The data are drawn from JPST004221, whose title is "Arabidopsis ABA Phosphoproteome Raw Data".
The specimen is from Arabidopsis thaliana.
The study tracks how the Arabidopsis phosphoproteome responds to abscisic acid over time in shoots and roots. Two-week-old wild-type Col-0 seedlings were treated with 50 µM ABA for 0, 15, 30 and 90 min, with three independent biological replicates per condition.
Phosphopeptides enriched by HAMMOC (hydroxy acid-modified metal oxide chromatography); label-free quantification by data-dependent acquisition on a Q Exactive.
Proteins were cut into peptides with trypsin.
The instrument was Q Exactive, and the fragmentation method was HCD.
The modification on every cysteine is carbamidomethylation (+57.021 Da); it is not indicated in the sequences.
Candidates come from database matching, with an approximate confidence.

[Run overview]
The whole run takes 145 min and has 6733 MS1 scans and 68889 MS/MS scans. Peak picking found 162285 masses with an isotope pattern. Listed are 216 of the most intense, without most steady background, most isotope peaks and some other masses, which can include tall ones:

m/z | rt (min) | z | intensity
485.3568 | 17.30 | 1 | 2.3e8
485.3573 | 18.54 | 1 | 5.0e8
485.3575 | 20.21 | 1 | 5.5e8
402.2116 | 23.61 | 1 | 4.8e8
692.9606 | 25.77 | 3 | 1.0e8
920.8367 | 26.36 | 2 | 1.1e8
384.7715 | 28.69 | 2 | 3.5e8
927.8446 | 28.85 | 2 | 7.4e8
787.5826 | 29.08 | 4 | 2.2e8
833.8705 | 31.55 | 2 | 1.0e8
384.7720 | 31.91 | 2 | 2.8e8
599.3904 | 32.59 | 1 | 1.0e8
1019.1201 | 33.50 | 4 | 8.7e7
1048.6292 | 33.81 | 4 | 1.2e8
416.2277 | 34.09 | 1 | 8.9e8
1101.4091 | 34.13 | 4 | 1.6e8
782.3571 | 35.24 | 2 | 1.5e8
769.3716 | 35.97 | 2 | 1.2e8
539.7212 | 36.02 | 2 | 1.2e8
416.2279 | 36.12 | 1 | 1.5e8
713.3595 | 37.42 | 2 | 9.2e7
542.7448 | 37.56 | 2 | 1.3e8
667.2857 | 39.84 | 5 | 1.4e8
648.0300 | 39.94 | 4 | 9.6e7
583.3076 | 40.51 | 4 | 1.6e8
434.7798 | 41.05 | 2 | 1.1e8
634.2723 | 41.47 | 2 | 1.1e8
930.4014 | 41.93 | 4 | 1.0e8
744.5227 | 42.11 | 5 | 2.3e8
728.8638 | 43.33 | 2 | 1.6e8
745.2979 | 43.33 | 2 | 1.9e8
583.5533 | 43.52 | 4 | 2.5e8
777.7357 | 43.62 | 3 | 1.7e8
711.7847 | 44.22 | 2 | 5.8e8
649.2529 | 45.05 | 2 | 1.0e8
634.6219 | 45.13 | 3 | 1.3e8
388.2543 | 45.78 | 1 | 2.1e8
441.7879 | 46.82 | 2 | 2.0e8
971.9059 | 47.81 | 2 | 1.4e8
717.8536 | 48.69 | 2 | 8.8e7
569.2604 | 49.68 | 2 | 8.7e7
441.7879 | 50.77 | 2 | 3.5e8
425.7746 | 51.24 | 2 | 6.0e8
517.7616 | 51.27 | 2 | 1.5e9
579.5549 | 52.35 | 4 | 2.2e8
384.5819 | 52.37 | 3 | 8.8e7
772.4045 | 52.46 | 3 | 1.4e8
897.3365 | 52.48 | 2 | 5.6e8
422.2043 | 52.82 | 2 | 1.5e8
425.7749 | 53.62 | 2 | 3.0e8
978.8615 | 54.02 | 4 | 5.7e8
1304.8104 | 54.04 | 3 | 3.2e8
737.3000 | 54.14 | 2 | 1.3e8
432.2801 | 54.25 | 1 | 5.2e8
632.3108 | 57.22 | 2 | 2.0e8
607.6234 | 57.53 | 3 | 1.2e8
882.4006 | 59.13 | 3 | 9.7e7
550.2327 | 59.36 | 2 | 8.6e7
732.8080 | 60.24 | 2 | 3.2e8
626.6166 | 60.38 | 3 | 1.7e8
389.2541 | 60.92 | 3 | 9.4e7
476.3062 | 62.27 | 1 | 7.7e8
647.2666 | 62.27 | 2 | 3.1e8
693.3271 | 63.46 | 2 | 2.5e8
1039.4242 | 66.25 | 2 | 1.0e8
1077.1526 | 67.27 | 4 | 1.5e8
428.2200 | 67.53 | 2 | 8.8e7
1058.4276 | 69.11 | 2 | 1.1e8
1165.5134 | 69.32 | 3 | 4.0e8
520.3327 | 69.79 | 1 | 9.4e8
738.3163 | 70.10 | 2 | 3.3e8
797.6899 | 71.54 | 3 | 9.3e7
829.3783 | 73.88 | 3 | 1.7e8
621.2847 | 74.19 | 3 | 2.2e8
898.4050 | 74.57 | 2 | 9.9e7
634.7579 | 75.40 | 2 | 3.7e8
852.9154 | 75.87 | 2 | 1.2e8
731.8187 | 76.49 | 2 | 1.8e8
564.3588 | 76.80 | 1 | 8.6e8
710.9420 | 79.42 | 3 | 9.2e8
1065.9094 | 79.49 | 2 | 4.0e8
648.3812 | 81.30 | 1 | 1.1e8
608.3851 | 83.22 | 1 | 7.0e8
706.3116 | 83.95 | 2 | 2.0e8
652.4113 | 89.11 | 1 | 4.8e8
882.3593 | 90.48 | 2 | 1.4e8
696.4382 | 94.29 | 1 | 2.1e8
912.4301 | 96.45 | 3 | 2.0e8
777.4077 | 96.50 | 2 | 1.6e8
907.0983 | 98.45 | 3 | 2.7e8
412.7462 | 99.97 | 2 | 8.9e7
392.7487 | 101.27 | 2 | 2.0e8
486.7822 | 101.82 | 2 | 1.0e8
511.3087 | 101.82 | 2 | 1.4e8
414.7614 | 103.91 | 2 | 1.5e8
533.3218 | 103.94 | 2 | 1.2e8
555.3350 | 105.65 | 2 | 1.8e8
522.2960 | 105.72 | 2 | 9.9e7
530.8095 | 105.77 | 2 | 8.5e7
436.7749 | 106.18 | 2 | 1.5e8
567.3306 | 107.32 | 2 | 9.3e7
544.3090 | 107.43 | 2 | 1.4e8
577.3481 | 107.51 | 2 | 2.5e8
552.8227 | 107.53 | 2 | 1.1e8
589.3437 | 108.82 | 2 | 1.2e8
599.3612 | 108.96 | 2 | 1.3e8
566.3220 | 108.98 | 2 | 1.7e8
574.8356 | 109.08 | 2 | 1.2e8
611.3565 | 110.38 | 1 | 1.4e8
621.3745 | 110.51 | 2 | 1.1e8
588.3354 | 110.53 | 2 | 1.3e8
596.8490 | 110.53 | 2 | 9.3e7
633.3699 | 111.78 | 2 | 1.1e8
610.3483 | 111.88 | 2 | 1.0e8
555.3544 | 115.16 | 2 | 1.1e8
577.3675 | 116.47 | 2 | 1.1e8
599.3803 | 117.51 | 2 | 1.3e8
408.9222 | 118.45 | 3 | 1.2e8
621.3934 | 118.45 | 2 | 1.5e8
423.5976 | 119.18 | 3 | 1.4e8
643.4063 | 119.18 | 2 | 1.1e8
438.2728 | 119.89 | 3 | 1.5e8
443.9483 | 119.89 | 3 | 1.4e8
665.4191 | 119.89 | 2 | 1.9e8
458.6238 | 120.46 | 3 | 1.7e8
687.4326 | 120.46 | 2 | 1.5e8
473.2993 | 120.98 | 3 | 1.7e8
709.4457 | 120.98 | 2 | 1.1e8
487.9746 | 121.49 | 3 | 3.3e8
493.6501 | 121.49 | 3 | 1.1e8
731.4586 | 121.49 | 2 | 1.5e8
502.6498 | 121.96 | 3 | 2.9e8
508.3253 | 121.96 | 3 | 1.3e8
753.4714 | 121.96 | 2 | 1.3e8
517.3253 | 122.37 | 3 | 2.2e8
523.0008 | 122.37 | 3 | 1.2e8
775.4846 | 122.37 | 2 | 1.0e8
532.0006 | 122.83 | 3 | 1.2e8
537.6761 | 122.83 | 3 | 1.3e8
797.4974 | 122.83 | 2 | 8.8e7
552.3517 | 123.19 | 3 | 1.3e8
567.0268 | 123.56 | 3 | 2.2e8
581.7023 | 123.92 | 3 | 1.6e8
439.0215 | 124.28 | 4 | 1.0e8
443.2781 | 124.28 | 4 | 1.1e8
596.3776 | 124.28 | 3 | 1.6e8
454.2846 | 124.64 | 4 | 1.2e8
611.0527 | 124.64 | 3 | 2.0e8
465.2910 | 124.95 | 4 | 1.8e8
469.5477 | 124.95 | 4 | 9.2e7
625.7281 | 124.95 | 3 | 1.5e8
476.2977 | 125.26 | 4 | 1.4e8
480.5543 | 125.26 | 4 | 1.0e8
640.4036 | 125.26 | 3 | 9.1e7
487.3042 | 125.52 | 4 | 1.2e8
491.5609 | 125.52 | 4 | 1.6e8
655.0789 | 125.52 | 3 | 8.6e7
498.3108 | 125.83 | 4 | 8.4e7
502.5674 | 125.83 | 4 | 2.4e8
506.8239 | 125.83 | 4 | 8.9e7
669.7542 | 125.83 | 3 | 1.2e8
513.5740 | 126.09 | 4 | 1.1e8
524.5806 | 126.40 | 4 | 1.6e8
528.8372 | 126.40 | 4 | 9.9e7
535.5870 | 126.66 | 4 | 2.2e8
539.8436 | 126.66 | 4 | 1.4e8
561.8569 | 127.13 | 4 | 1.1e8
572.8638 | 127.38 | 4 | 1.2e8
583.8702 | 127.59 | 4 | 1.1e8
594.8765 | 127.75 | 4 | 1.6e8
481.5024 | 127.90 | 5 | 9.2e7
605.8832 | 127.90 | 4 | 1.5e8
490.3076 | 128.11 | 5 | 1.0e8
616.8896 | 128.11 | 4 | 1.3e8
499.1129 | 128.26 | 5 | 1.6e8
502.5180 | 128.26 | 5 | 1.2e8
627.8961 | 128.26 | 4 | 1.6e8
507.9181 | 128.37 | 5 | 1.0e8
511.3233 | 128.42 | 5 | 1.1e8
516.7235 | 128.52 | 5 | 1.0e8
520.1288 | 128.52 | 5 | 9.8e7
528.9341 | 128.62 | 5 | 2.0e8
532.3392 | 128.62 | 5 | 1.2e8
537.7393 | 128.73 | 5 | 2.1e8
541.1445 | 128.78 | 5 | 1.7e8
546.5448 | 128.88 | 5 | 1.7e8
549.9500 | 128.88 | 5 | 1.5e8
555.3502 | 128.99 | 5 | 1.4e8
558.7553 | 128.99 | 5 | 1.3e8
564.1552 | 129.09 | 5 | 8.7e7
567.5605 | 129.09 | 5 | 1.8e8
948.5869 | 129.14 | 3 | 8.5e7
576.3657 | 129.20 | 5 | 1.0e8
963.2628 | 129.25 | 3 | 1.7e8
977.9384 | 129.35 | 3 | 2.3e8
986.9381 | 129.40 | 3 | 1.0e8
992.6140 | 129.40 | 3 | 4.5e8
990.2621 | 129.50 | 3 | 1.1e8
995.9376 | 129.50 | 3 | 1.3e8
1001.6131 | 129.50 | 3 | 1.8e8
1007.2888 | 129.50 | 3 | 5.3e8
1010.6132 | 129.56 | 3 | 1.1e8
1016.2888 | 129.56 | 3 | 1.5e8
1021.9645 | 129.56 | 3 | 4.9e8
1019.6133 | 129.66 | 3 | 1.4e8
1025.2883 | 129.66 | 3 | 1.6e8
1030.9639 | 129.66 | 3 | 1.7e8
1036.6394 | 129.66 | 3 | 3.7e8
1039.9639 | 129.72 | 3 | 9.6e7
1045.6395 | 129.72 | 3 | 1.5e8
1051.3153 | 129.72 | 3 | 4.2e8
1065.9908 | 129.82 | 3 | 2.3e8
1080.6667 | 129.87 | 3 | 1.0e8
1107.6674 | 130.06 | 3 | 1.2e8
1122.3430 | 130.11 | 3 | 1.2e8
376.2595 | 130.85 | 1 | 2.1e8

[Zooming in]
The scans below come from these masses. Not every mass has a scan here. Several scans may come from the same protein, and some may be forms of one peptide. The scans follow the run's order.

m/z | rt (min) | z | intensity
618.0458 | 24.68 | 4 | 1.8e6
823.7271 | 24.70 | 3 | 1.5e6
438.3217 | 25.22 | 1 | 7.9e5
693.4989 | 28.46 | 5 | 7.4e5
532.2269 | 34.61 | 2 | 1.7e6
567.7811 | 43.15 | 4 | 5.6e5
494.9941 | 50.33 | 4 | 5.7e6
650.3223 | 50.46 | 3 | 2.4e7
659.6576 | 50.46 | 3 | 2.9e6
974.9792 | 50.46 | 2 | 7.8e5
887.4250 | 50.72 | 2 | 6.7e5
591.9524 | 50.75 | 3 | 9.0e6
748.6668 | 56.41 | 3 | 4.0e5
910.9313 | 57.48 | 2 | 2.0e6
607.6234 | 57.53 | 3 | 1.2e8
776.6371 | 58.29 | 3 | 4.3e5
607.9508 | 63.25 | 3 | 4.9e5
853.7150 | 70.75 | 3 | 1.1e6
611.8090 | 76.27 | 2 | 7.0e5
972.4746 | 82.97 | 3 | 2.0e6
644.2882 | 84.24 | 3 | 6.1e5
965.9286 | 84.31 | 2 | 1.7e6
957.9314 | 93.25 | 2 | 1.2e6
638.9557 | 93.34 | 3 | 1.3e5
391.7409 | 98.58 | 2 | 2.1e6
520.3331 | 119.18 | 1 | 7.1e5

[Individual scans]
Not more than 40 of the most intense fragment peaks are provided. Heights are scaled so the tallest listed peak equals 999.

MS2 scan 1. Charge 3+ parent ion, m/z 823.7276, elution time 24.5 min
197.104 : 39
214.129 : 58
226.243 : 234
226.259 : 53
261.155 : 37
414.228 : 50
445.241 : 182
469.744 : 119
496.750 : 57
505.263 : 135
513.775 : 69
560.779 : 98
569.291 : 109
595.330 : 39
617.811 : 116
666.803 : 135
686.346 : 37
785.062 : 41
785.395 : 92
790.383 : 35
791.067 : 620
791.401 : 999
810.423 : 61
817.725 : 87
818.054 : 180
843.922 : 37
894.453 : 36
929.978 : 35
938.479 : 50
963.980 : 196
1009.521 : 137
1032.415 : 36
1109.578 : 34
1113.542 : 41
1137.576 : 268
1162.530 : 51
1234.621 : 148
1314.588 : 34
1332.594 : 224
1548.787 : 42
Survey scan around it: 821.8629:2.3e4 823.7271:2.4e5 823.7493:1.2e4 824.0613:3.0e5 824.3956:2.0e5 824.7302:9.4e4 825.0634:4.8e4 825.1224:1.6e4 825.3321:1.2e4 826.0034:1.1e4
ID: GRPVGQTNQAQPSVQHTAS(+79.97)PSNK
Match probability: 90%
Other contenders: GRPVGQTNQAQPSVQHT(+79.97)ASPSNK [10%]
The fragments leave the site open.
Peak labels, taking the likeliest candidate:
197.104: b2-NH3
214.129: b2
261.155: y2
445.241: y4
469.744: b9++
496.750: b10-NH3++
505.263: b10++
560.779: b11-NH3++
569.291: b11++
595.330: b6
617.811: b12++
666.803: y12++
686.346: y7-H3PO4
791.067: precursor-H3PO4+++
791.401: precursor-H3PO4+++ M+1
810.423: b8
817.725: precursor-H2O+++
818.054: precursor-NH3+++
938.479: b9
963.980: b19-H3PO4++
1009.521: b10
1032.415: y9-NH3
1109.578: a11
1137.576: b11
1234.621: b12
1314.588: y12-H2O
1332.594: y12
1548.787: b15

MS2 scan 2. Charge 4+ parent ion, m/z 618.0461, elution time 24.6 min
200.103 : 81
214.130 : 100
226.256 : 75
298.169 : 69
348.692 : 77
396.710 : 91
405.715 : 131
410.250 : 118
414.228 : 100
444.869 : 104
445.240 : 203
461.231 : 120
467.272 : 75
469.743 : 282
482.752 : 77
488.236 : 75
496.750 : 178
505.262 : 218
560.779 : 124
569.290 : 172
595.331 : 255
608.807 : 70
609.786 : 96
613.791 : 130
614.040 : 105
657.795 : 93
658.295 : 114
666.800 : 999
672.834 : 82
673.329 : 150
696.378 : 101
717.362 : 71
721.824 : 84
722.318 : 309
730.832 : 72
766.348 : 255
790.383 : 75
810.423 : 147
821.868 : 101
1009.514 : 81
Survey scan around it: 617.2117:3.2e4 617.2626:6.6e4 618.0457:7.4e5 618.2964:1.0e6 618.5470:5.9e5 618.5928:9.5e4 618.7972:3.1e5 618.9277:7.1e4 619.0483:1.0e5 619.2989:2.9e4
Same neutral mass as scan 1, in a different charge state and at about the same time. Recurring here: scan 1's b6, b8, b9++, b10, b10++, b11++, y4 and y12++.
ID: GRPVGQTNQAQPSVQHTAS(+79.97)PSNK
Match probability: 80%
Other contenders: GRPVGQTNQAQPSVQHT(+79.97)ASPSNK [5%]
The fragments leave the site open.
Peak labels, taking the likeliest candidate:
200.103: int QA
214.130: b2
298.169: b6++
348.692: b7++
396.710: b8-H2O++
405.715: b8++
410.250: b4
444.869: y12+++
445.240: y4
461.231: b9-NH3++
467.272: b5
469.743: b9++
496.750: b10-NH3++
505.262: b10++
560.779: b11-NH3++
569.290: b11++
595.331: b6
608.807: b12-H2O++
613.791: precursor-NH3++++
614.040: precursor-NH3++++ M+1
657.795: y12-H2O++
658.295: y12-H2O++ M+1
666.800: y12++
696.378: b7
717.362: y14-H3PO4++
721.824: y13-H2O++
722.318: y13-NH3++
730.832: y13++
766.348: y14++
810.423: b8
821.868: y15-NH3++
1009.514: b10

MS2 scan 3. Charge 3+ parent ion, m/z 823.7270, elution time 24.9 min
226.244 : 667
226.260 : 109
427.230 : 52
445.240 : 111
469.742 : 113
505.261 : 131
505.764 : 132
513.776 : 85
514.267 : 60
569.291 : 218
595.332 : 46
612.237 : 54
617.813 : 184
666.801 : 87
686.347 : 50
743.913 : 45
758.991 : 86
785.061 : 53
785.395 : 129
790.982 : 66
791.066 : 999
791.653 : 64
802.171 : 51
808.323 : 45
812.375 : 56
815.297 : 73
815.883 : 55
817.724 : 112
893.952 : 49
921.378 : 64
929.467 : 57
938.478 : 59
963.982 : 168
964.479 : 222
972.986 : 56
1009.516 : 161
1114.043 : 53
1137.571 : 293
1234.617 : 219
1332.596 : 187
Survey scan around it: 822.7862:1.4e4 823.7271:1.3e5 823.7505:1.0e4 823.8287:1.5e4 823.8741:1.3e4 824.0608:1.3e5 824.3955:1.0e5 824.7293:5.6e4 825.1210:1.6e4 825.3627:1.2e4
Same precursor as scan 1 and at about the same time. The peaks in common include that scan's b10++, b11, b11++, b12, b12++, y4, y12 and y12++.
ID: GRPVGQTNQAQPSVQHTAS(+79.97)PSNK
Match probability: 85%
Other contenders: GRPVGQTNQAQPSVQHTASPS(+79.97)NK [5%]
The fragments leave the site open.
Peak labels, taking the likeliest candidate:
427.230: y4-H2O
445.240: y4
469.742: b9++
505.261: b10++
505.764: b10++ M+1
514.267: y5-H3PO4
569.291: b11++
595.332: b6
612.237: y5
617.813: b12++
666.801: y12++
686.347: y7-H3PO4
791.066: precursor-H3PO4+++
817.724: precursor-H2O+++
893.952: b17++
921.378: y8
929.467: b18++
938.478: b9
963.982: b19-H3PO4++
964.479: b19-H3PO4++ M+1
1009.516: b10
1137.571: b11
1234.617: b12
1332.596: y12

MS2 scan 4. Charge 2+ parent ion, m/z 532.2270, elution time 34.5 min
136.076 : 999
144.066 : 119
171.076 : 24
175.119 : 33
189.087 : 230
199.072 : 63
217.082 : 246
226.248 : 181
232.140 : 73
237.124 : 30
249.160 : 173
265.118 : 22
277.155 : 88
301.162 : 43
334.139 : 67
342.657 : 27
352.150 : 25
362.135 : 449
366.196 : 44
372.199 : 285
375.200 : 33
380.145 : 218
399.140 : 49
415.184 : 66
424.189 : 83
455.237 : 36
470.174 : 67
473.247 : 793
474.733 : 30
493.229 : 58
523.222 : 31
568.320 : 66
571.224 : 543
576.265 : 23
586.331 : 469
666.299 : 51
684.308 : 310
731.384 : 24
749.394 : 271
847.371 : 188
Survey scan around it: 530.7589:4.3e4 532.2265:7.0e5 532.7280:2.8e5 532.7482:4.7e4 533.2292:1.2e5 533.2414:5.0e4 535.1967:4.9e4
ID: DTYLTAS(+79.97)GR
Match probability: 99%
Peak labels:
136.076: imm. Y
175.119: y1
189.087: a2
199.072: b2-H2O
217.082: b2
232.140: y2
237.124: y5-H3PO4++
249.160: int YL-CO
265.118: int TY
277.155: int YL
301.162: y3-H3PO4
342.657: y6++
352.150: a3
362.135: b3-H2O
372.199: y4-H3PO4
375.200: y7-H3PO4++
380.145: b3
399.140: y3
415.184: y7-H2O++
424.189: y7++
470.174: y4
473.247: y5-H3PO4
493.229: b4
523.222: precursor-H2O++
571.224: y5
576.265: b5-H2O
586.331: y6-H3PO4
666.299: y6-H2O
684.308: y6
749.394: y7-H3PO4
847.371: y7

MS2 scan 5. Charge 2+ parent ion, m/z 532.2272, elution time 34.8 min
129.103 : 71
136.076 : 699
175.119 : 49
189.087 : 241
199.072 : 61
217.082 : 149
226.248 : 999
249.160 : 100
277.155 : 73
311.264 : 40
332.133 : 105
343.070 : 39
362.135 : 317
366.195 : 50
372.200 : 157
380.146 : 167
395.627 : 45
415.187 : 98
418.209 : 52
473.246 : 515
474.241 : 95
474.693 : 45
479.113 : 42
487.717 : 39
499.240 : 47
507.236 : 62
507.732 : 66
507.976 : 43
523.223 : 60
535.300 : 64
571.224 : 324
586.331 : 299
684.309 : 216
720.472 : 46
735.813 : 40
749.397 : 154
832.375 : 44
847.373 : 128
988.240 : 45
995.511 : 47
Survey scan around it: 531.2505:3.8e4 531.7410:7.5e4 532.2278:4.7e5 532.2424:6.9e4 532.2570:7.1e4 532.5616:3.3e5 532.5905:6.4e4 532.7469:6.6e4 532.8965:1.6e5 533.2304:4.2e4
Same precursor as scan 4 and at about the same time. The peaks in common include scan 4's b2, b3, y1, y5, y6 and y7.
ID: DTYLTAS(+79.97)GR
Match probability: 98%
Peak labels:
136.076: imm. Y
175.119: y1
189.087: a2
199.072: b2-H2O
217.082: b2
249.160: int YL-CO
277.155: int YL
362.135: b3-H2O
372.200: y4-H3PO4
380.146: b3
415.187: y7-H2O++
473.246: y5-H3PO4
523.223: precursor-H2O++
571.224: y5
586.331: y6-H3PO4
684.309: y6
749.397: y7-H3PO4
847.373: y7

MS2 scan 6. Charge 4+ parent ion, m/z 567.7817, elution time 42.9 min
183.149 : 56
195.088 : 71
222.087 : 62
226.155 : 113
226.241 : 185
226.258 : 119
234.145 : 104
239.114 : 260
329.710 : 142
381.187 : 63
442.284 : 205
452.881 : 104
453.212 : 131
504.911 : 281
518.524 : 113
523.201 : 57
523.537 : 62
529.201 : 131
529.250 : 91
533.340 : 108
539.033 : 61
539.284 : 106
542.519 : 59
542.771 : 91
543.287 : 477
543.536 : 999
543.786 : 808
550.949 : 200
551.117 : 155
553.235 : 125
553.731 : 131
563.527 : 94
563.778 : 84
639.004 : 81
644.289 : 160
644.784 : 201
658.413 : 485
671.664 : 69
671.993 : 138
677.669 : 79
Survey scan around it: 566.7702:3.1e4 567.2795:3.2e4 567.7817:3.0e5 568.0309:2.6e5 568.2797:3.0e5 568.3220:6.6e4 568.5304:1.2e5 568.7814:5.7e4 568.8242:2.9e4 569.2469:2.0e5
ID: THQKEHDNDLS(+79.97)PKPITLSK
Match probability: 90%
Peak labels:
234.145: y2
239.114: b2
329.710: y6++
381.187: b6++
442.284: y8++
533.340: y10-H3PO4++
542.519: y18++++
542.771: y18++++ M+1
543.287: precursor-H3PO4++++
543.536: precursor-H3PO4++++ M+1
543.786: precursor-H3PO4++++ M+2
553.235: b9++
563.527: precursor-NH3++++
563.778: precursor-NH3++++ M+1
644.289: b11-H3PO4++
644.784: b11-H3PO4++ M+1
658.413: y6

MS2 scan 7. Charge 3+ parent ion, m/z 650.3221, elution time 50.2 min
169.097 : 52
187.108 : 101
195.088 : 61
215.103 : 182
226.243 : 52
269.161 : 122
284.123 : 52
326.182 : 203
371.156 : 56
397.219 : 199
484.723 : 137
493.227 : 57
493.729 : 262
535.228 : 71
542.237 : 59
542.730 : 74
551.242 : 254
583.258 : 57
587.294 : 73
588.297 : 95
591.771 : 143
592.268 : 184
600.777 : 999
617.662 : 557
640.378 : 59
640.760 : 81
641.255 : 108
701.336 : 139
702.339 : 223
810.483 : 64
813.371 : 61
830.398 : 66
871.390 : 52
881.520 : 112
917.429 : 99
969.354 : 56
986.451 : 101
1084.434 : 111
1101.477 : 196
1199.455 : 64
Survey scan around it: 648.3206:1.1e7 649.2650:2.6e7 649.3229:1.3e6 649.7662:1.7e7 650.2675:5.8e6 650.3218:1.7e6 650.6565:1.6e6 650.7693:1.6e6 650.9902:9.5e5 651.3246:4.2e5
ID: S(+79.97)DSNRETVVAAVHDLKK
Match probability: 65%
Other contenders: SDS(+79.97)NRETVVAAVHDLKK [20%]
The fragments leave the site open.
Peak labels, taking the likeliest candidate:
542.237: b5-H3PO4
617.662: precursor-H3PO4+++
640.378: y5
810.483: y7
871.390: b8-H3PO4
881.520: y8
969.354: b8

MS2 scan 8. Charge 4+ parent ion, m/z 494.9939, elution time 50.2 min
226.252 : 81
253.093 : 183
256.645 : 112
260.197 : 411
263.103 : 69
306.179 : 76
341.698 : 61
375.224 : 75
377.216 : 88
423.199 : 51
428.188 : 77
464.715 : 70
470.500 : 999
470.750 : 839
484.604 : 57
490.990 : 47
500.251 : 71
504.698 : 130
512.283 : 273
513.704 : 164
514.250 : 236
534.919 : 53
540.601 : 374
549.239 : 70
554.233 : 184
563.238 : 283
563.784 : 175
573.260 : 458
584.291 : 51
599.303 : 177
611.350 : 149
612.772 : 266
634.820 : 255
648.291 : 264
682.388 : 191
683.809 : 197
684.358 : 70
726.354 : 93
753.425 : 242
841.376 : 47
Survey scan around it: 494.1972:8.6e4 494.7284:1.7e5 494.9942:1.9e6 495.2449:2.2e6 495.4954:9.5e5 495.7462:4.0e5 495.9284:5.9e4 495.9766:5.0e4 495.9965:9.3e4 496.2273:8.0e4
ID: RSDS(+79.97)NRETVVAAVHDLK
Match probability: 40%
Other contenders: RS(+79.97)DSNRETVVAAVHDLK [40%]; RSDSNRET(+79.97)VVAAVHDLK [15%]
The fragments leave the site open.
Peak labels, taking the likeliest candidate:
253.093: int HD
256.645: y4++
260.197: y2
306.179: y5++
341.698: y6++
375.224: y3
377.216: y7++
423.199: int AVHD
428.188: b4-H3PO4
464.715: b8-H3PO4++
470.500: precursor-H3PO4++++
470.750: precursor-H3PO4++++ M+1
484.604: y13+++
504.698: b8-H2O++
512.283: y4
513.704: b8++
514.250: b9-H3PO4++
534.919: b14+++
554.233: b9-H2O++
563.238: b9++
563.784: b10-H3PO4++
573.260: b15+++
599.303: b11-H3PO4++
611.350: y5
612.772: b10++
634.820: b12-H3PO4++
648.291: b11++
682.388: y6
683.809: b12++
684.358: b13-H3PO4++
753.425: y7

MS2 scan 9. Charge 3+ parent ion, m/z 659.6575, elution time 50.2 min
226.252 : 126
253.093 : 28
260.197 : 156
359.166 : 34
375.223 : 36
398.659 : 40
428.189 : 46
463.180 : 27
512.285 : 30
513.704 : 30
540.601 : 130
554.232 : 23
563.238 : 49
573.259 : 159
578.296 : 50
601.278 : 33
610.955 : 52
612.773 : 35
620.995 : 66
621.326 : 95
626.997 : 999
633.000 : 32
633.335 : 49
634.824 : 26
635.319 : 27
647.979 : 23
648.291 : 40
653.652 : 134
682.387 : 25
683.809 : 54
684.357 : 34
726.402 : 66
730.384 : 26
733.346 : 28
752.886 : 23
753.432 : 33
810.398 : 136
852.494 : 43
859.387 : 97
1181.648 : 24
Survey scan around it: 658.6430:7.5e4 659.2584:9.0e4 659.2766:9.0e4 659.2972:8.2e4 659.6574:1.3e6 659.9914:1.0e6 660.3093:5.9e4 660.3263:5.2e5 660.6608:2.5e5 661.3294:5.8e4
ID: RSDS(+79.97)NRETVVAAVHDLK
Match probability: 95%
Peak labels:
253.093: int HD
260.197: y2
359.166: b3
375.223: y3
398.659: b6++
428.189: b4-H3PO4
463.180: b7++
512.285: y4
513.704: b8++
554.232: b9-H2O++
563.238: b9++
612.773: b10++
626.997: precursor-H3PO4+++
634.824: b12-H3PO4++
635.319: b12-H3PO4++ M+1
648.291: b11++
653.652: precursor-H2O+++
682.387: y6
683.809: b12++
684.357: b13-H3PO4++
726.402: y13++
733.346: b13++
752.886: b14-H3PO4++
753.432: y7
810.398: b15-H3PO4++
852.494: y8
859.387: b15++
1181.648: y11

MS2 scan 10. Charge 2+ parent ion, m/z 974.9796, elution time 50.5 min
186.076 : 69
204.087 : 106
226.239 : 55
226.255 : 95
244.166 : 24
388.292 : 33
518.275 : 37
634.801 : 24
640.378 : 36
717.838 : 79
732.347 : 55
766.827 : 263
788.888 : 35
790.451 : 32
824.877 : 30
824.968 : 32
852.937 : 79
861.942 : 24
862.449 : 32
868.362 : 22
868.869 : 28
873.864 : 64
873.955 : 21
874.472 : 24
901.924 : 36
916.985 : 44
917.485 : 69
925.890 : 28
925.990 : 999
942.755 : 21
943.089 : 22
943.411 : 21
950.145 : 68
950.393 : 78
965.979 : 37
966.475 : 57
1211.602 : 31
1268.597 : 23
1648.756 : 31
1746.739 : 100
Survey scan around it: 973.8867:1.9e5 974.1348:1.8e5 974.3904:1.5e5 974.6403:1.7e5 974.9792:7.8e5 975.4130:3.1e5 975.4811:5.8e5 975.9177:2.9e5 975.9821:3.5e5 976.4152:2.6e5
ID: SDS(+79.97)NRETVVAAVHDLKK
Match probability: 65%
Other contenders: S(+79.97)DSNRETVVAAVHDLKK [15%]; SDSNRET(+79.97)VVAAVHDLKK [5%]
The fragments leave the site open.
Peak labels, taking the likeliest candidate:
388.292: y3
640.378: y5
732.347: b14-H3PO4++
788.888: b15-H3PO4++
790.451: y14++
824.968: y15-H3PO4++
852.937: b16-H3PO4++
873.955: y15++
901.924: b16++
925.990: precursor-H3PO4++
965.979: precursor-H2O++
966.475: precursor-NH3++
1211.602: b12-H3PO4

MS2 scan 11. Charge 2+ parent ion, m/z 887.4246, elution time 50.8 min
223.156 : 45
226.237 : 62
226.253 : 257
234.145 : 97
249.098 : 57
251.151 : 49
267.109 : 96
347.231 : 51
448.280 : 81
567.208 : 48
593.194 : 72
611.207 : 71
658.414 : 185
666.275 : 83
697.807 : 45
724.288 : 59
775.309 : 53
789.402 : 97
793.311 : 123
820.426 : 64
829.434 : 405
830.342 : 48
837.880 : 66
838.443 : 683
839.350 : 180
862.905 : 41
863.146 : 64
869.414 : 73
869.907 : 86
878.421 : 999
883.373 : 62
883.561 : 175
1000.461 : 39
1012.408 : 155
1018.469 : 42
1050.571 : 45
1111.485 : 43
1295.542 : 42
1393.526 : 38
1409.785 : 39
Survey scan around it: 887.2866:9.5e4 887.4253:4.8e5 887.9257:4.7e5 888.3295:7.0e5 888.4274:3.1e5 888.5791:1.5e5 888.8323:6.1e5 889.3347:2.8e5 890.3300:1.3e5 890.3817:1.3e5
ID: EHDNDLS(+79.97)PKPITLSK
Match probability: 99%
Peak labels:
234.145: y2
249.098: b2-H2O
267.109: b2
347.231: y3
448.280: y4
593.194: b5-H2O
611.207: b5
658.414: y6
724.288: b6
793.311: b7-H3PO4
838.443: precursor-H3PO4++
878.421: precursor-H2O++
883.561: y8
1018.469: b9-H3PO4
1050.571: y9

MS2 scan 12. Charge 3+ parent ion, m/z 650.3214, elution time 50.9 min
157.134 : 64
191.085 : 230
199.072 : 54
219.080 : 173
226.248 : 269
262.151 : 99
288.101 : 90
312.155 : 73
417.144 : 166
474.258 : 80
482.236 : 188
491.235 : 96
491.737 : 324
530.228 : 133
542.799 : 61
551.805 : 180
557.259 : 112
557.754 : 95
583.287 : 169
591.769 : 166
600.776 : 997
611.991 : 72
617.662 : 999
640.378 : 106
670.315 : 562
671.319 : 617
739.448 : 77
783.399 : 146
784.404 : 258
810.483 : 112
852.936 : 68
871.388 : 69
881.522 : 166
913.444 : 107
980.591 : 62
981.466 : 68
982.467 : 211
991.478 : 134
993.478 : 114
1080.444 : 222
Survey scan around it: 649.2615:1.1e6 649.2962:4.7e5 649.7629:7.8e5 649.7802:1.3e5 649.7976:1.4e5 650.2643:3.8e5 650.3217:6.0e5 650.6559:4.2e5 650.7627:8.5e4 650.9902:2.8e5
ID: S(+79.97)DSNRETVVAAVHDLKK
Match probability: 70%
Other contenders: SDS(+79.97)NRETVVAAVHDLKK [15%]; SDSNRET(+79.97)VVAAVHDLKK [5%]
The fragments leave the site open.
Peak labels, taking the likeliest candidate:
617.662: precursor-H3PO4+++
640.378: y5
739.448: y6
810.483: y7
852.936: b16-H3PO4++
871.388: b8-H3PO4
881.522: y8
980.591: y9

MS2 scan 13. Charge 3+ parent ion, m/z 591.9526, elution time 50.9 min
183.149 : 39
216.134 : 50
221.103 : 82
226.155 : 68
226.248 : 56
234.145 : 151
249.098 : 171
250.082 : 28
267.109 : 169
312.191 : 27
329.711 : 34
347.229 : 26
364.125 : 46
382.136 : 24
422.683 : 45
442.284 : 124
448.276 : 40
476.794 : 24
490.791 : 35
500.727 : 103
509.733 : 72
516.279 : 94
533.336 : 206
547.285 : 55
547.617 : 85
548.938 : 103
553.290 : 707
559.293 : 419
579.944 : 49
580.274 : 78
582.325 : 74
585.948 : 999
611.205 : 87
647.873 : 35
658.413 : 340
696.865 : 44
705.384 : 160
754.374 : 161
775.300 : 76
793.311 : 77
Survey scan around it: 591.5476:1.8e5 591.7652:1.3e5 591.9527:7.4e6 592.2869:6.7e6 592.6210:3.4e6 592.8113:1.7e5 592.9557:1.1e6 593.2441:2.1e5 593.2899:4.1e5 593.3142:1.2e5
Same neutral mass as scan 11, at another charge and at about the same time. Recurring here: scan 11's b2, b5, y2, y3, y4 and y6.
ID: EHDNDLS(+79.97)PKPITLSK
Match probability: 99%
Peak labels:
216.134: y2-H2O
226.155: int PK
234.145: y2
249.098: b2-H2O
267.109: b2
312.191: int PIT
329.711: y6++
347.229: y3
364.125: b3-H2O
382.136: b3
442.284: y8++
448.276: y4
476.794: y9-H3PO4++
509.733: b9-H3PO4++
533.336: y10-H3PO4++
548.938: y14+++
559.293: precursor-H3PO4+++
582.325: y10++
585.948: precursor-H2O+++
611.205: b5
647.873: y12-H3PO4++
658.413: y6
696.865: y12++
705.384: y13-H3PO4++
754.374: y13++
793.311: b7-H3PO4

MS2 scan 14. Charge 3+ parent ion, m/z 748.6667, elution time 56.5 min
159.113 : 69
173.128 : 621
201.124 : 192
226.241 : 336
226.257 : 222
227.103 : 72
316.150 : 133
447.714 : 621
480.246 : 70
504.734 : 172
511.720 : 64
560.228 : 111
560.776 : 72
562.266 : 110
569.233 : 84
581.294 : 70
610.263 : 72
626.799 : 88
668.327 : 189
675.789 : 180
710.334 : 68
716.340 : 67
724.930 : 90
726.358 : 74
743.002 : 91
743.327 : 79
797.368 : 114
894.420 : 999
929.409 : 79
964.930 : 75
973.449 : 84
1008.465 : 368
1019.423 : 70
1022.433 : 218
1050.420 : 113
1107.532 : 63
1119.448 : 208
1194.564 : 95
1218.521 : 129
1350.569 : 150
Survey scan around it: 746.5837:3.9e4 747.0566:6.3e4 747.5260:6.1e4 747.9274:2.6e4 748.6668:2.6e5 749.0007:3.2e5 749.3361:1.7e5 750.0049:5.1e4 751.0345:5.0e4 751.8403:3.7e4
ID: SLDANRS(+79.97)PESVNPESTGFEK
Match probability: 99%
Peak labels:
173.128: a2
201.124: b2
227.103: int PE
316.150: b3
447.714: y8++
480.246: y4
504.734: y9++
560.228: b10-H2O++
569.233: b10++
581.294: y5
626.799: b12-H3PO4++
668.327: y6
675.789: b12++
726.358: b7-H3PO4
797.368: y7
894.420: y8
929.409: y16++
964.930: y17++
973.449: y18-H3PO4++
1008.465: y9
1022.433: y18++
1050.420: b9
1107.532: y10
1119.448: b10-H2O
1194.564: y11
1218.521: b11-H2O
1350.569: b12

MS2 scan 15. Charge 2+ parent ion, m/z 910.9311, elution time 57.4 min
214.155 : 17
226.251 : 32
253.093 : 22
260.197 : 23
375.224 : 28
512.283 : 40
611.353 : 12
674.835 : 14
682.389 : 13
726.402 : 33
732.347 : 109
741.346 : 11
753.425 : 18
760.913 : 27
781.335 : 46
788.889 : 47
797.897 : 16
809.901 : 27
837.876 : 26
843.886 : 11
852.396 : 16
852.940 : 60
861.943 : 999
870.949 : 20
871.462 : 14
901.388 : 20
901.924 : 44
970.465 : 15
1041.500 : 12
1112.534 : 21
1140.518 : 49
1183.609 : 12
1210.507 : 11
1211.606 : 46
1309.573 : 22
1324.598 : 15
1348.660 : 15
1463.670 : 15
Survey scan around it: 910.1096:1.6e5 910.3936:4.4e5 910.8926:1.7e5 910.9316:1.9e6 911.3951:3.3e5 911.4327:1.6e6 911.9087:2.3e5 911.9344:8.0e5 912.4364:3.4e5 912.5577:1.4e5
Relative to scan 9, the neutral mass is about 156.10 Da lighter. Recurring here: that scan's y2, y3, y4, y6, y7 and y13++. Moved by the same mass, divided by the ion's charge: that scan's b15++ to 781.335 (b14++ here).
ID: SDS(+79.97)NRETVVAAVHDLK
Match probability: 90%
Other contenders: SDSNRET(+79.97)VVAAVHDLK [5%]
The fragments leave the site open.
Peak labels, taking the likeliest candidate:
253.093: int HD
260.197: y2
375.224: y3
512.283: y4
611.353: y5
674.835: b13-H3PO4++
682.389: y6
726.402: y13++
732.347: b14-H3PO4++
753.425: y7
760.913: y14-H3PO4++
781.335: b14++
788.889: b15-H3PO4++
809.901: y14++
837.876: b15++
861.943: precursor-H3PO4++
901.924: precursor-H2O++
970.465: b9-H3PO4
1041.500: b10-H3PO4
1112.534: b11-H3PO4
1210.507: b11
1211.606: b12-H3PO4
1309.573: b12
1348.660: b13-H3PO4

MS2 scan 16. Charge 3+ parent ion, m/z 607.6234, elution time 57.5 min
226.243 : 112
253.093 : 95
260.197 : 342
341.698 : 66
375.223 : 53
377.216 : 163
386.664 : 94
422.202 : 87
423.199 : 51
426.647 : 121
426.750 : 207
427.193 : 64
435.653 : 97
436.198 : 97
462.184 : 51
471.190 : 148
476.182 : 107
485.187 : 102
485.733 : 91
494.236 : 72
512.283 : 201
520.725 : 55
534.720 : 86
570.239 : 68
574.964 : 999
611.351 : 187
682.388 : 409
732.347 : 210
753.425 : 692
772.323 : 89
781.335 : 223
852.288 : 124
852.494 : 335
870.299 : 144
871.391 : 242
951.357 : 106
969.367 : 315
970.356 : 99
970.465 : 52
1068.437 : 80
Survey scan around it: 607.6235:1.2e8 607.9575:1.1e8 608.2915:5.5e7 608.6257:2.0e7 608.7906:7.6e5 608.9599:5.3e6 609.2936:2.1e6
Same neutral mass as scan 15, at another charge and at about the same time. Recurring here: scan 15's b14++, y2, y3, y4, y5, y6 and y7.
ID: SDS(+79.97)NRETVVAAVHDLK
Match probability: 65%
Other contenders: S(+79.97)DSNRETVVAAVHDLK [35%]
The fragments leave the site open.
Peak labels, taking the likeliest candidate:
253.093: int HD
260.197: y2
341.698: y6++
375.223: y3
377.216: y7++
386.664: b7-H3PO4++
423.199: int AVHD
426.647: b7-H2O++
426.750: y8++
435.653: b7++
436.198: b8-H3PO4++
476.182: b8-H2O++
485.187: b8++
485.733: b9-H3PO4++
512.283: y4
534.720: b9++
570.239: b10++
574.964: precursor-H3PO4+++
611.351: y5
682.388: y6
732.347: b14-H3PO4++
753.425: y7
772.323: b7-H3PO4
781.335: b14++
852.288: b7-H2O
852.494: y8
870.299: b7
871.391: b8-H3PO4
951.357: b8-H2O
969.367: b8
970.465: b9-H3PO4
1068.437: b9

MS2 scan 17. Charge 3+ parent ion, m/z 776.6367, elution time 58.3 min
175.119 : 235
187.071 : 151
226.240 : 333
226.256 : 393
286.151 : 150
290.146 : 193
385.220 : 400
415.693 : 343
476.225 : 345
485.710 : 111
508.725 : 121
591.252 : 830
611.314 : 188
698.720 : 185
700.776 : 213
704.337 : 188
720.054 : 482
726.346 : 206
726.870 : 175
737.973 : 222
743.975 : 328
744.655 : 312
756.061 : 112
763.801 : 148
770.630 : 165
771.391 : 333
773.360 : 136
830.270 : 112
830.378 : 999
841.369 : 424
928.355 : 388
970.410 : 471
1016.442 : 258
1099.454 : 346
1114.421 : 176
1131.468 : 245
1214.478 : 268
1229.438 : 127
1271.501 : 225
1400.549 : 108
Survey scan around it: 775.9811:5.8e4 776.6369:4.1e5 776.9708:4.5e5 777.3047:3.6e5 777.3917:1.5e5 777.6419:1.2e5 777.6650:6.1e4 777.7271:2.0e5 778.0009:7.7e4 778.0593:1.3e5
ID: ERVPEDDEEDGEGS(+79.97)IDWDR
Match probability: 99%
Peak labels:
175.119: y1
187.071: int GE
286.151: b2
290.146: y2
385.220: b3
415.693: y7-H3PO4++
476.225: y3
485.710: b8++
508.725: y9-H3PO4++
591.252: y4
611.314: b5
700.776: b12++
704.337: y5
726.346: b6
743.975: precursor-H3PO4+++
763.801: b14-H3PO4++
770.630: precursor-H2O+++
773.360: y6-H3PO4
830.378: y7-H3PO4
841.369: b7
928.355: y7
970.410: b8
1016.442: y9-H3PO4
1099.454: b9
1114.421: y9
1131.468: y10-H3PO4
1214.478: b10
1229.438: y10
1271.501: b11
1400.549: b12

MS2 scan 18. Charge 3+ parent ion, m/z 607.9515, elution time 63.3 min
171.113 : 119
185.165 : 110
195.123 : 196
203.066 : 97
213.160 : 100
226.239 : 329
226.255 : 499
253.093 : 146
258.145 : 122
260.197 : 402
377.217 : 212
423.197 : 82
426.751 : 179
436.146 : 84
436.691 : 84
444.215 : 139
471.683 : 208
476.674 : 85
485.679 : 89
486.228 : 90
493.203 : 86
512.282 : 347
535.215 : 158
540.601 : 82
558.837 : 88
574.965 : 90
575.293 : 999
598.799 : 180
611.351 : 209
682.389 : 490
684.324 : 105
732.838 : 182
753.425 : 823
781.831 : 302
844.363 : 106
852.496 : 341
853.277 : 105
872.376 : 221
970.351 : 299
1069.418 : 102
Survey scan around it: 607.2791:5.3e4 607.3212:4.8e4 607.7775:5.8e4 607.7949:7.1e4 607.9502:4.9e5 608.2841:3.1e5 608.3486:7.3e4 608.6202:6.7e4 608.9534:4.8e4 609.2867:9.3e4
Relative to scan 15, this peptide measures about 0.99 Da heavier. Recurring here: that scan's y2, y4, y5, y6 and y7. Shifted by that mass, divided by the ion's charge: that scan's b14++ to 781.831.
ID: SDSN(+0.98)RET(+79.97)VVAAVHDLK
Match probability: 90%
Peak labels:
171.113: int VA
203.066: b2
253.093: int HD
260.197: y2
377.217: y7++
423.197: int AVHD
426.751: y8++
436.146: b7++
436.691: b8-H3PO4++
476.674: b8-H2O++
485.679: b8++
486.228: b9-H3PO4++
512.282: y4
535.215: b9++
540.601: y14+++
575.293: precursor-H3PO4+++
611.351: y5
682.389: y6
732.838: b14-H3PO4++
753.425: y7
781.831: b14++
852.496: y8
853.277: b7-H2O
872.376: b8-H3PO4
970.351: b8
1069.418: b9

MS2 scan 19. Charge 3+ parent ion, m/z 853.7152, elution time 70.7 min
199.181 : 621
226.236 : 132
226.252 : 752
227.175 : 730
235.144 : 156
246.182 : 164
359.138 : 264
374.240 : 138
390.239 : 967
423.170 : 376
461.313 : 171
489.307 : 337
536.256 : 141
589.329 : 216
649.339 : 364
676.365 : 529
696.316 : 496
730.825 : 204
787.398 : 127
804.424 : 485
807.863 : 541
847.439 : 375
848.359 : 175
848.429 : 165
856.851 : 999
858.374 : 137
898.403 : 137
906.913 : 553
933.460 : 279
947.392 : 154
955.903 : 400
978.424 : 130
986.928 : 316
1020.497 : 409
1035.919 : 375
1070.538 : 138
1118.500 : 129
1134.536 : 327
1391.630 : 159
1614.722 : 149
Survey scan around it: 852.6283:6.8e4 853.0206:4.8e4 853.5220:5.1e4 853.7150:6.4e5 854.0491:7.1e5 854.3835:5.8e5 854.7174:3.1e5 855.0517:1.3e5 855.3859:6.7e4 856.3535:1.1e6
ID: LIYVCPTPGS(+79.97)PCNSEQSSQQVK
Match probability: 99%
Peak labels:
199.181: a2
227.175: b2
246.182: y2
359.138: int CPT
374.240: y3
390.239: b3
423.170: int YVC
461.313: a4
489.307: b4
536.256: int IYVC
589.329: y5
649.339: b5
676.365: y6
696.316: y12++
730.825: y13-H3PO4++
787.398: y7-NH3
804.424: y7
807.863: y15-H3PO4++
847.439: b7
856.851: y15++
906.913: y17-H3PO4++
933.460: y8
947.392: y17-NH3++
955.903: y17++
986.928: y18-H3PO4++
1020.497: y9
1035.919: y18++
1070.538: b10-H3PO4
1134.536: y10
1391.630: y12
1614.722: y15-H3PO4

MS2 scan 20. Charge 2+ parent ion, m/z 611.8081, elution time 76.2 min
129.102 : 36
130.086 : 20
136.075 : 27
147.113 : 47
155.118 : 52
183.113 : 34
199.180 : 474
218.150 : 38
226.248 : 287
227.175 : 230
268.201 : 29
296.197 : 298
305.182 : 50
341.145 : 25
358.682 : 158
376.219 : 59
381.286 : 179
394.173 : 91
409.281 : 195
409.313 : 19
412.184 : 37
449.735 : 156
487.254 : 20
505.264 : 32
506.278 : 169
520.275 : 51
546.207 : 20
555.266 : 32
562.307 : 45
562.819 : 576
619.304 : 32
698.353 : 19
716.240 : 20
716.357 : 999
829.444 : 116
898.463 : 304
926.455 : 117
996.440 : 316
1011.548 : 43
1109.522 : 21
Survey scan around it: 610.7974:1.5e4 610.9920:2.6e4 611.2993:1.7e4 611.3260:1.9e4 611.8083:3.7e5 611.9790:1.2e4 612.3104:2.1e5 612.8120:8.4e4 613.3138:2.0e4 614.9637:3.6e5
ID: LLS(+79.97)LPNEASAK
Match probability: 99%
Peak labels:
129.102: y1-H2O
130.086: y1-NH3
147.113: y1
199.180: a2
218.150: y2
227.175: b2
296.197: b3-H3PO4
305.182: y3
341.145: int PNE
358.682: y7++
376.219: y4
394.173: b3
409.281: b4-H3PO4
412.184: int PNEA
449.735: y9-H3PO4++
487.254: y5-H2O
505.264: y5
506.278: y10-H3PO4++
555.266: y10++
562.819: precursor-H3PO4++
619.304: y6
698.353: y7-H2O
716.357: y7
829.444: y8
898.463: y9-H3PO4
996.440: y9
1011.548: y10-H3PO4
1109.522: y10

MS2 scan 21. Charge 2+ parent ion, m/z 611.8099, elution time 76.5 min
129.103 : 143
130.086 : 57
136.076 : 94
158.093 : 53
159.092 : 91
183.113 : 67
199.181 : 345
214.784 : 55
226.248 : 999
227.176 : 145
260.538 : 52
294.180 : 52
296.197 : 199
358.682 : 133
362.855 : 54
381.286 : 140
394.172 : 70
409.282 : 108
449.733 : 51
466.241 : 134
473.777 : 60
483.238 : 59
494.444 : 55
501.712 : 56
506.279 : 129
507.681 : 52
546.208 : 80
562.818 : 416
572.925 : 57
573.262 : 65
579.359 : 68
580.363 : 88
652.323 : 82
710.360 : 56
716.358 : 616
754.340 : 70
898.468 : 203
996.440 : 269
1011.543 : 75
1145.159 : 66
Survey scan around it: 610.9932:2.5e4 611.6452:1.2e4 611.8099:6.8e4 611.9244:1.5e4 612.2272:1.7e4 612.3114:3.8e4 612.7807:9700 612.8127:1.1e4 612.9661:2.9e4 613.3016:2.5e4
Same precursor as scan 20 and at about the same time. The peaks in common include scan 20's b2, b3, y7, y7++ and y9.
ID: LLS(+79.97)LPNEASAK
Match probability: 90%
Peak labels:
129.103: y1-H2O
130.086: y1-NH3
199.181: a2
227.176: b2
296.197: b3-H3PO4
358.682: y7++
394.172: b3
409.282: b4-H3PO4
449.733: y9-H3PO4++
506.279: y10-H3PO4++
562.818: precursor-H3PO4++
716.358: y7
898.468: y9-H3PO4
996.440: y9
1011.543: y10-H3PO4

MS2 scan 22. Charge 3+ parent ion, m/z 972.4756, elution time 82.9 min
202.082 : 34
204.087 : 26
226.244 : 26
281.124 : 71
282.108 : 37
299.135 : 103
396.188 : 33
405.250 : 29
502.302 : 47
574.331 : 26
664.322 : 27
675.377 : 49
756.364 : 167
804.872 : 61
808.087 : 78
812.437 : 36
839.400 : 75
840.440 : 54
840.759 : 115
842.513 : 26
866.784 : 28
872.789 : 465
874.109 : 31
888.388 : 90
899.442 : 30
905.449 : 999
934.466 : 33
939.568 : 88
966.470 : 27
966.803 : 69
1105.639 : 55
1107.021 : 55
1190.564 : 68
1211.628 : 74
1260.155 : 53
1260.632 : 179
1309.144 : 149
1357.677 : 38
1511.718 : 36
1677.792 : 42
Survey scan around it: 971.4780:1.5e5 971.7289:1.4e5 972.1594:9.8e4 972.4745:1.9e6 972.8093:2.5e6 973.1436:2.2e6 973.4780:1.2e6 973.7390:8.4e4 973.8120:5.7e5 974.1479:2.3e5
ID: NSPPPPLPVVAAPS(+79.97)PSSGGDQAHTTANIR
Match probability: 90%
Peak labels:
202.082: b2
281.124: b3-H2O
282.108: b3-NH3
299.135: b3
396.188: b4
405.250: int PPPL
502.302: int PPPPL
574.331: y5
664.322: y13++
675.377: y6
756.364: y15++
812.437: y7
839.400: y17-H3PO4++
888.388: y17++
905.449: y27+++
966.470: precursor-H2O+++
966.803: precursor-NH3+++
1107.021: y22++
1211.628: y25-H3PO4++
1260.155: y26-H3PO4++
1309.144: y26++
1357.677: y27++
1511.718: y15
1677.792: y17-H3PO4

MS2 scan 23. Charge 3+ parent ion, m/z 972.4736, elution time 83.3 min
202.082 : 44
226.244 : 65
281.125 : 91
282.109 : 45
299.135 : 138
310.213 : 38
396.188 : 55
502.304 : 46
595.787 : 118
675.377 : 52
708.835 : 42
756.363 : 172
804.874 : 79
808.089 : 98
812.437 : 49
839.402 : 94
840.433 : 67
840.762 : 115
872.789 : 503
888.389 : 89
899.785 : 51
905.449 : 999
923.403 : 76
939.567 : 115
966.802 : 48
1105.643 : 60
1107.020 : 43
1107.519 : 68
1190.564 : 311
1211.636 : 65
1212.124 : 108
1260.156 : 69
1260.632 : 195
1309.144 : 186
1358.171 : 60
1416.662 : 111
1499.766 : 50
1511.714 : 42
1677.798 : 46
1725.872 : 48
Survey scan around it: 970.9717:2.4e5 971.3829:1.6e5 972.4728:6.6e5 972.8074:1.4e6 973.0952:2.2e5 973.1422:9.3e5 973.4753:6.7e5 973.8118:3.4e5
The same precursor as scan 22 and at about the same time. The peaks in common include scan 22's y6, y7, y15, y15++, y17++, y22++, y26++ and y27+++.
ID: NSPPPPLPVVAAPS(+79.97)PSSGGDQAHTTANIR
Match probability: 90%
Peak labels:
202.082: b2
281.125: b3-H2O
282.109: b3-NH3
299.135: b3
310.213: int LPV
396.188: b4
502.304: int PPPPL
675.377: y6
756.363: y15++
812.437: y7
839.402: y17-H3PO4++
888.389: y17++
905.449: y27+++
966.802: precursor-NH3+++
1107.020: y22++
1107.519: y22++ M+1
1211.636: y25-H3PO4++
1260.156: y26-H3PO4++
1309.144: y26++
1511.714: y15
1677.798: y17-H3PO4

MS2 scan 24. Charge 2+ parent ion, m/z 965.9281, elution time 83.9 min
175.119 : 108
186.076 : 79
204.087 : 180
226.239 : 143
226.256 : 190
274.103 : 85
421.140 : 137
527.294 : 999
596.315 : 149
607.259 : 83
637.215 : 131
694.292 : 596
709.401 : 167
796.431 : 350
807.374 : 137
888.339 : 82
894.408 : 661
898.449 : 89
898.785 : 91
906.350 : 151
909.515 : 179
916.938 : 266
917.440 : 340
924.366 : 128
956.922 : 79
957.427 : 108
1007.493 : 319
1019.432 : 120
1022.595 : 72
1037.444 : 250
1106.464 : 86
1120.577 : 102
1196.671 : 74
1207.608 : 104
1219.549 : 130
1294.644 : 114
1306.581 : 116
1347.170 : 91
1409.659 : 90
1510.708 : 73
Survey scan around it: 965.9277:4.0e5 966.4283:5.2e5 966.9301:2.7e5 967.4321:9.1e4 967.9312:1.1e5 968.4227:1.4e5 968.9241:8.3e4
ID: SGEM(+15.99)TDSSLLSIS(+79.97)PPSAR
Match probability: 50%
Other contenders: SGEM(+15.99)TDSSLLSISPPS(+79.97)AR [45%]
The fragments leave the site open.
Peak labels, taking the likeliest candidate:
175.119: y1
274.103: b3
421.140: b4
527.294: y5
596.315: y6-H3PO4
637.215: b6
694.292: y6
709.401: y7-H3PO4
796.431: y8-H3PO4
807.374: y7
894.408: y8
906.350: b9-H2O
909.515: y9-H3PO4
916.938: precursor-H3PO4++
917.440: precursor-H3PO4++ M+1
924.366: b9
956.922: precursor-H2O++
957.427: precursor-H2O++ M+1
1007.493: y9
1019.432: b10-H2O
1022.595: y10-H3PO4
1037.444: b10
1106.464: b11-H2O
1120.577: y10
1196.671: y12-H3PO4
1207.608: y11
1219.549: b12-H2O
1294.644: y12
1306.581: b13-H3PO4
1409.659: y13
1510.708: y14

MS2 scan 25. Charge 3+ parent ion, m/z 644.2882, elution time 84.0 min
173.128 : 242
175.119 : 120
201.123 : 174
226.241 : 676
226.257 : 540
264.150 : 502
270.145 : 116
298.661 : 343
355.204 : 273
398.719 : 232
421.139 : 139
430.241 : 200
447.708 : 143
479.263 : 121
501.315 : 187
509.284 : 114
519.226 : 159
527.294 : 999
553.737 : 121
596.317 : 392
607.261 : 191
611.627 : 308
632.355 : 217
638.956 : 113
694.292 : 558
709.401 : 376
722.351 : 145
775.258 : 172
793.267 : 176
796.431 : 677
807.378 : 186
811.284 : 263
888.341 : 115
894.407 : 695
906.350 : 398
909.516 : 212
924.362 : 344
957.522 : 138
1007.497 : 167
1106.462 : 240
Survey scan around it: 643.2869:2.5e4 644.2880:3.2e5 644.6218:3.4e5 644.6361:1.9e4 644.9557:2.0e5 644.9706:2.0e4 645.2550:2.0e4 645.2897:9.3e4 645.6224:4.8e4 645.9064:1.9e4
ID: SGEM(+15.99)TDSSLLSIS(+79.97)PPSAR
Match probability: 99%
Peak labels:
173.128: int SL-CO
175.119: y1
201.123: int SL
264.150: y5++
298.661: y6-H3PO4++
355.204: y7-H3PO4++
398.719: y8-H3PO4++
421.139: b4
430.241: y4
447.708: y8++
509.284: y5-H2O
527.294: y5
596.317: y6-H3PO4
611.627: precursor-H3PO4+++
694.292: y6
709.401: y7-H3PO4
793.267: b8-H2O
796.431: y8-H3PO4
807.378: y7
811.284: b8
894.407: y8
906.350: b9-H2O
909.516: y9-H3PO4
924.362: b9
1007.497: y9
1106.462: b11-H2O

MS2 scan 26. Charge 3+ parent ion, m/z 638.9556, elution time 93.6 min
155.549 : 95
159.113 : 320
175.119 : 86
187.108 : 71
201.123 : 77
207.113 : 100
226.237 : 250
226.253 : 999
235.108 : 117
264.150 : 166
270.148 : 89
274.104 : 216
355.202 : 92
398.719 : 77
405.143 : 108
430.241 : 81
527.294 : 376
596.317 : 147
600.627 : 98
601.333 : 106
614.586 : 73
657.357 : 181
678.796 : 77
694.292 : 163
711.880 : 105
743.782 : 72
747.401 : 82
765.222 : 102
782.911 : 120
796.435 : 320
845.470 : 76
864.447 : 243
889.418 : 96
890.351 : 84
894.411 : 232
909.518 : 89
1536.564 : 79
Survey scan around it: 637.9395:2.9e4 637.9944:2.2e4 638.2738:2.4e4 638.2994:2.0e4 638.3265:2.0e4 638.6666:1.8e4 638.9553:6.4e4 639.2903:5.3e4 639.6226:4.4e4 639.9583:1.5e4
Compared with scan 25, this peptide measures about 16.00 Da lighter. The peaks in common include scan 25's y1, y4, y5, y5++, y6 and y8. Moved by the same mass: that scan's b4 to 405.143.
ID: SGEMTDSSLLSIS(+79.97)PPSAR
Match probability: 99%
Peak labels:
175.119: y1
207.113: y4-NH3++
264.150: y5++
274.104: b3
355.202: y7-H3PO4++
398.719: y8-H3PO4++
405.143: b4
430.241: y4
527.294: y5
596.317: y6-H3PO4
694.292: y6
796.435: y8-H3PO4
890.351: b9-H2O
894.411: y8
909.518: y9-H3PO4

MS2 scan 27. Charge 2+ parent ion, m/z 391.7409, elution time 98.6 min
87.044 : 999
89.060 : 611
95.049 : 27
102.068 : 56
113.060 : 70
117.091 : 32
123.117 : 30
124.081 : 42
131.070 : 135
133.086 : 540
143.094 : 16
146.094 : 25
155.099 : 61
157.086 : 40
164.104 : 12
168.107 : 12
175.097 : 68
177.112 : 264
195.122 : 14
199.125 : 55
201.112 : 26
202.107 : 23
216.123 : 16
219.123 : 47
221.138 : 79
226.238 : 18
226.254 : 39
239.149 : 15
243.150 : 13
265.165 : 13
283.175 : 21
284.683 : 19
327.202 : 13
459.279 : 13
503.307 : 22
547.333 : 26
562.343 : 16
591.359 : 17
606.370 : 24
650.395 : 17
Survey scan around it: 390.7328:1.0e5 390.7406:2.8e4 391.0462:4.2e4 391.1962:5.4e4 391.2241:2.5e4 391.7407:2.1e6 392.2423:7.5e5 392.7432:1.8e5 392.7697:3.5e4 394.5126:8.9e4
ID: not identified

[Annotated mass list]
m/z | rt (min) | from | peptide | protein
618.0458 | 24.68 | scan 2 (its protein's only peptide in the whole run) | GRPVGQTNQAQPSVQHTAS(+79.97)PSNK (site uncertain) | PCR5 (rests on one peptide)
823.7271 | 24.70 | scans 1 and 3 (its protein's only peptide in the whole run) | GRPVGQTNQAQPSVQHTAS(+79.97)PSNK (site uncertain) | PCR5 (rests on one peptide)
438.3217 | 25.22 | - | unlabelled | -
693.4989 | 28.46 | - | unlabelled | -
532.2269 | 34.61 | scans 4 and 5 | DTYLTAS(+79.97)GR | SYNC2
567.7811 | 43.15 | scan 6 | THQKEHDNDLS(+79.97)PKPITLSK | SYNC2
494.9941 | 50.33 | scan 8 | RSDS(+79.97)NRETVVAAVHDLK (site uncertain) | SYNC2
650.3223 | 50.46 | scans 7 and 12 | S(+79.97)DSNRETVVAAVHDLKK (site uncertain) | SYNC2
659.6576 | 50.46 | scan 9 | RSDS(+79.97)NRETVVAAVHDLK | SYNC2
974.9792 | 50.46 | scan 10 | SDS(+79.97)NRETVVAAVHDLKK (site uncertain) | SYNC2
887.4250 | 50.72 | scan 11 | EHDNDLS(+79.97)PKPITLSK | SYNC2
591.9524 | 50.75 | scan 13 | EHDNDLS(+79.97)PKPITLSK | SYNC2
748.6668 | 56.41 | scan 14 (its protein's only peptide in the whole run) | SLDANRS(+79.97)PESVNPESTGFEK | ARID1 (rests on one peptide)
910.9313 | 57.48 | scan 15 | SDS(+79.97)NRETVVAAVHDLK (site uncertain) | SYNC2
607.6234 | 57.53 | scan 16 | SDS(+79.97)NRETVVAAVHDLK (site uncertain) | SYNC2
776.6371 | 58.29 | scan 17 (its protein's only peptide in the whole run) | ERVPEDDEEDGEGS(+79.97)IDWDR | PUB38 (rests on one peptide)
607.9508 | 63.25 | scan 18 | SDSN(+0.98)RET(+79.97)VVAAVHDLK | SYNC2
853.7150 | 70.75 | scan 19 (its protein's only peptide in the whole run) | LIYVCPTPGS(+79.97)PCNSEQSSQQVK | PPOX2 (rests on one peptide)
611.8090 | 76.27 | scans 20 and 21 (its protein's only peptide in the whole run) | LLS(+79.97)LPNEASAK | Non-lysosomal glucosylceramidase (A0A5S9YEW5) (rests on one peptide)
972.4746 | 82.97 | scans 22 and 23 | NSPPPPLPVVAAPS(+79.97)PSSGGDQAHTTANIR | SYNC2
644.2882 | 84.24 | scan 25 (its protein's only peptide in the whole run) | SGEM(+15.99)TDSSLLSIS(+79.97)PPSAR | BAM1 (rests on one peptide)
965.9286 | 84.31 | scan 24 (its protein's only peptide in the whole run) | SGEM(+15.99)TDSSLLSIS(+79.97)PPSAR (site uncertain) | BAM1 (rests on one peptide)
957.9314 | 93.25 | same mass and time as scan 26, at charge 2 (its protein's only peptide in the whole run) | SGEMTDSSLLSIS(+79.97)PPSAR | BAM1 (rests on one peptide)
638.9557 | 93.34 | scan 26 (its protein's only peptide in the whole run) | SGEMTDSSLLSIS(+79.97)PPSAR | BAM1 (rests on one peptide)
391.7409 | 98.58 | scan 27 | unlabelled | -
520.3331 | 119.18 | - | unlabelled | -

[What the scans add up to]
- Scans 4, 5, 6, 7, 8, 9, 10, 11, 12, 13, 15, 16, 18, 22 and 23: 7 peptides of Asparagine--tRNA ligase, cytoplasmic 2 (SYNC2, Q9SW95). These scans cover residues 7-25, 65-93, 324-341 and 376-384 of its 638 residues.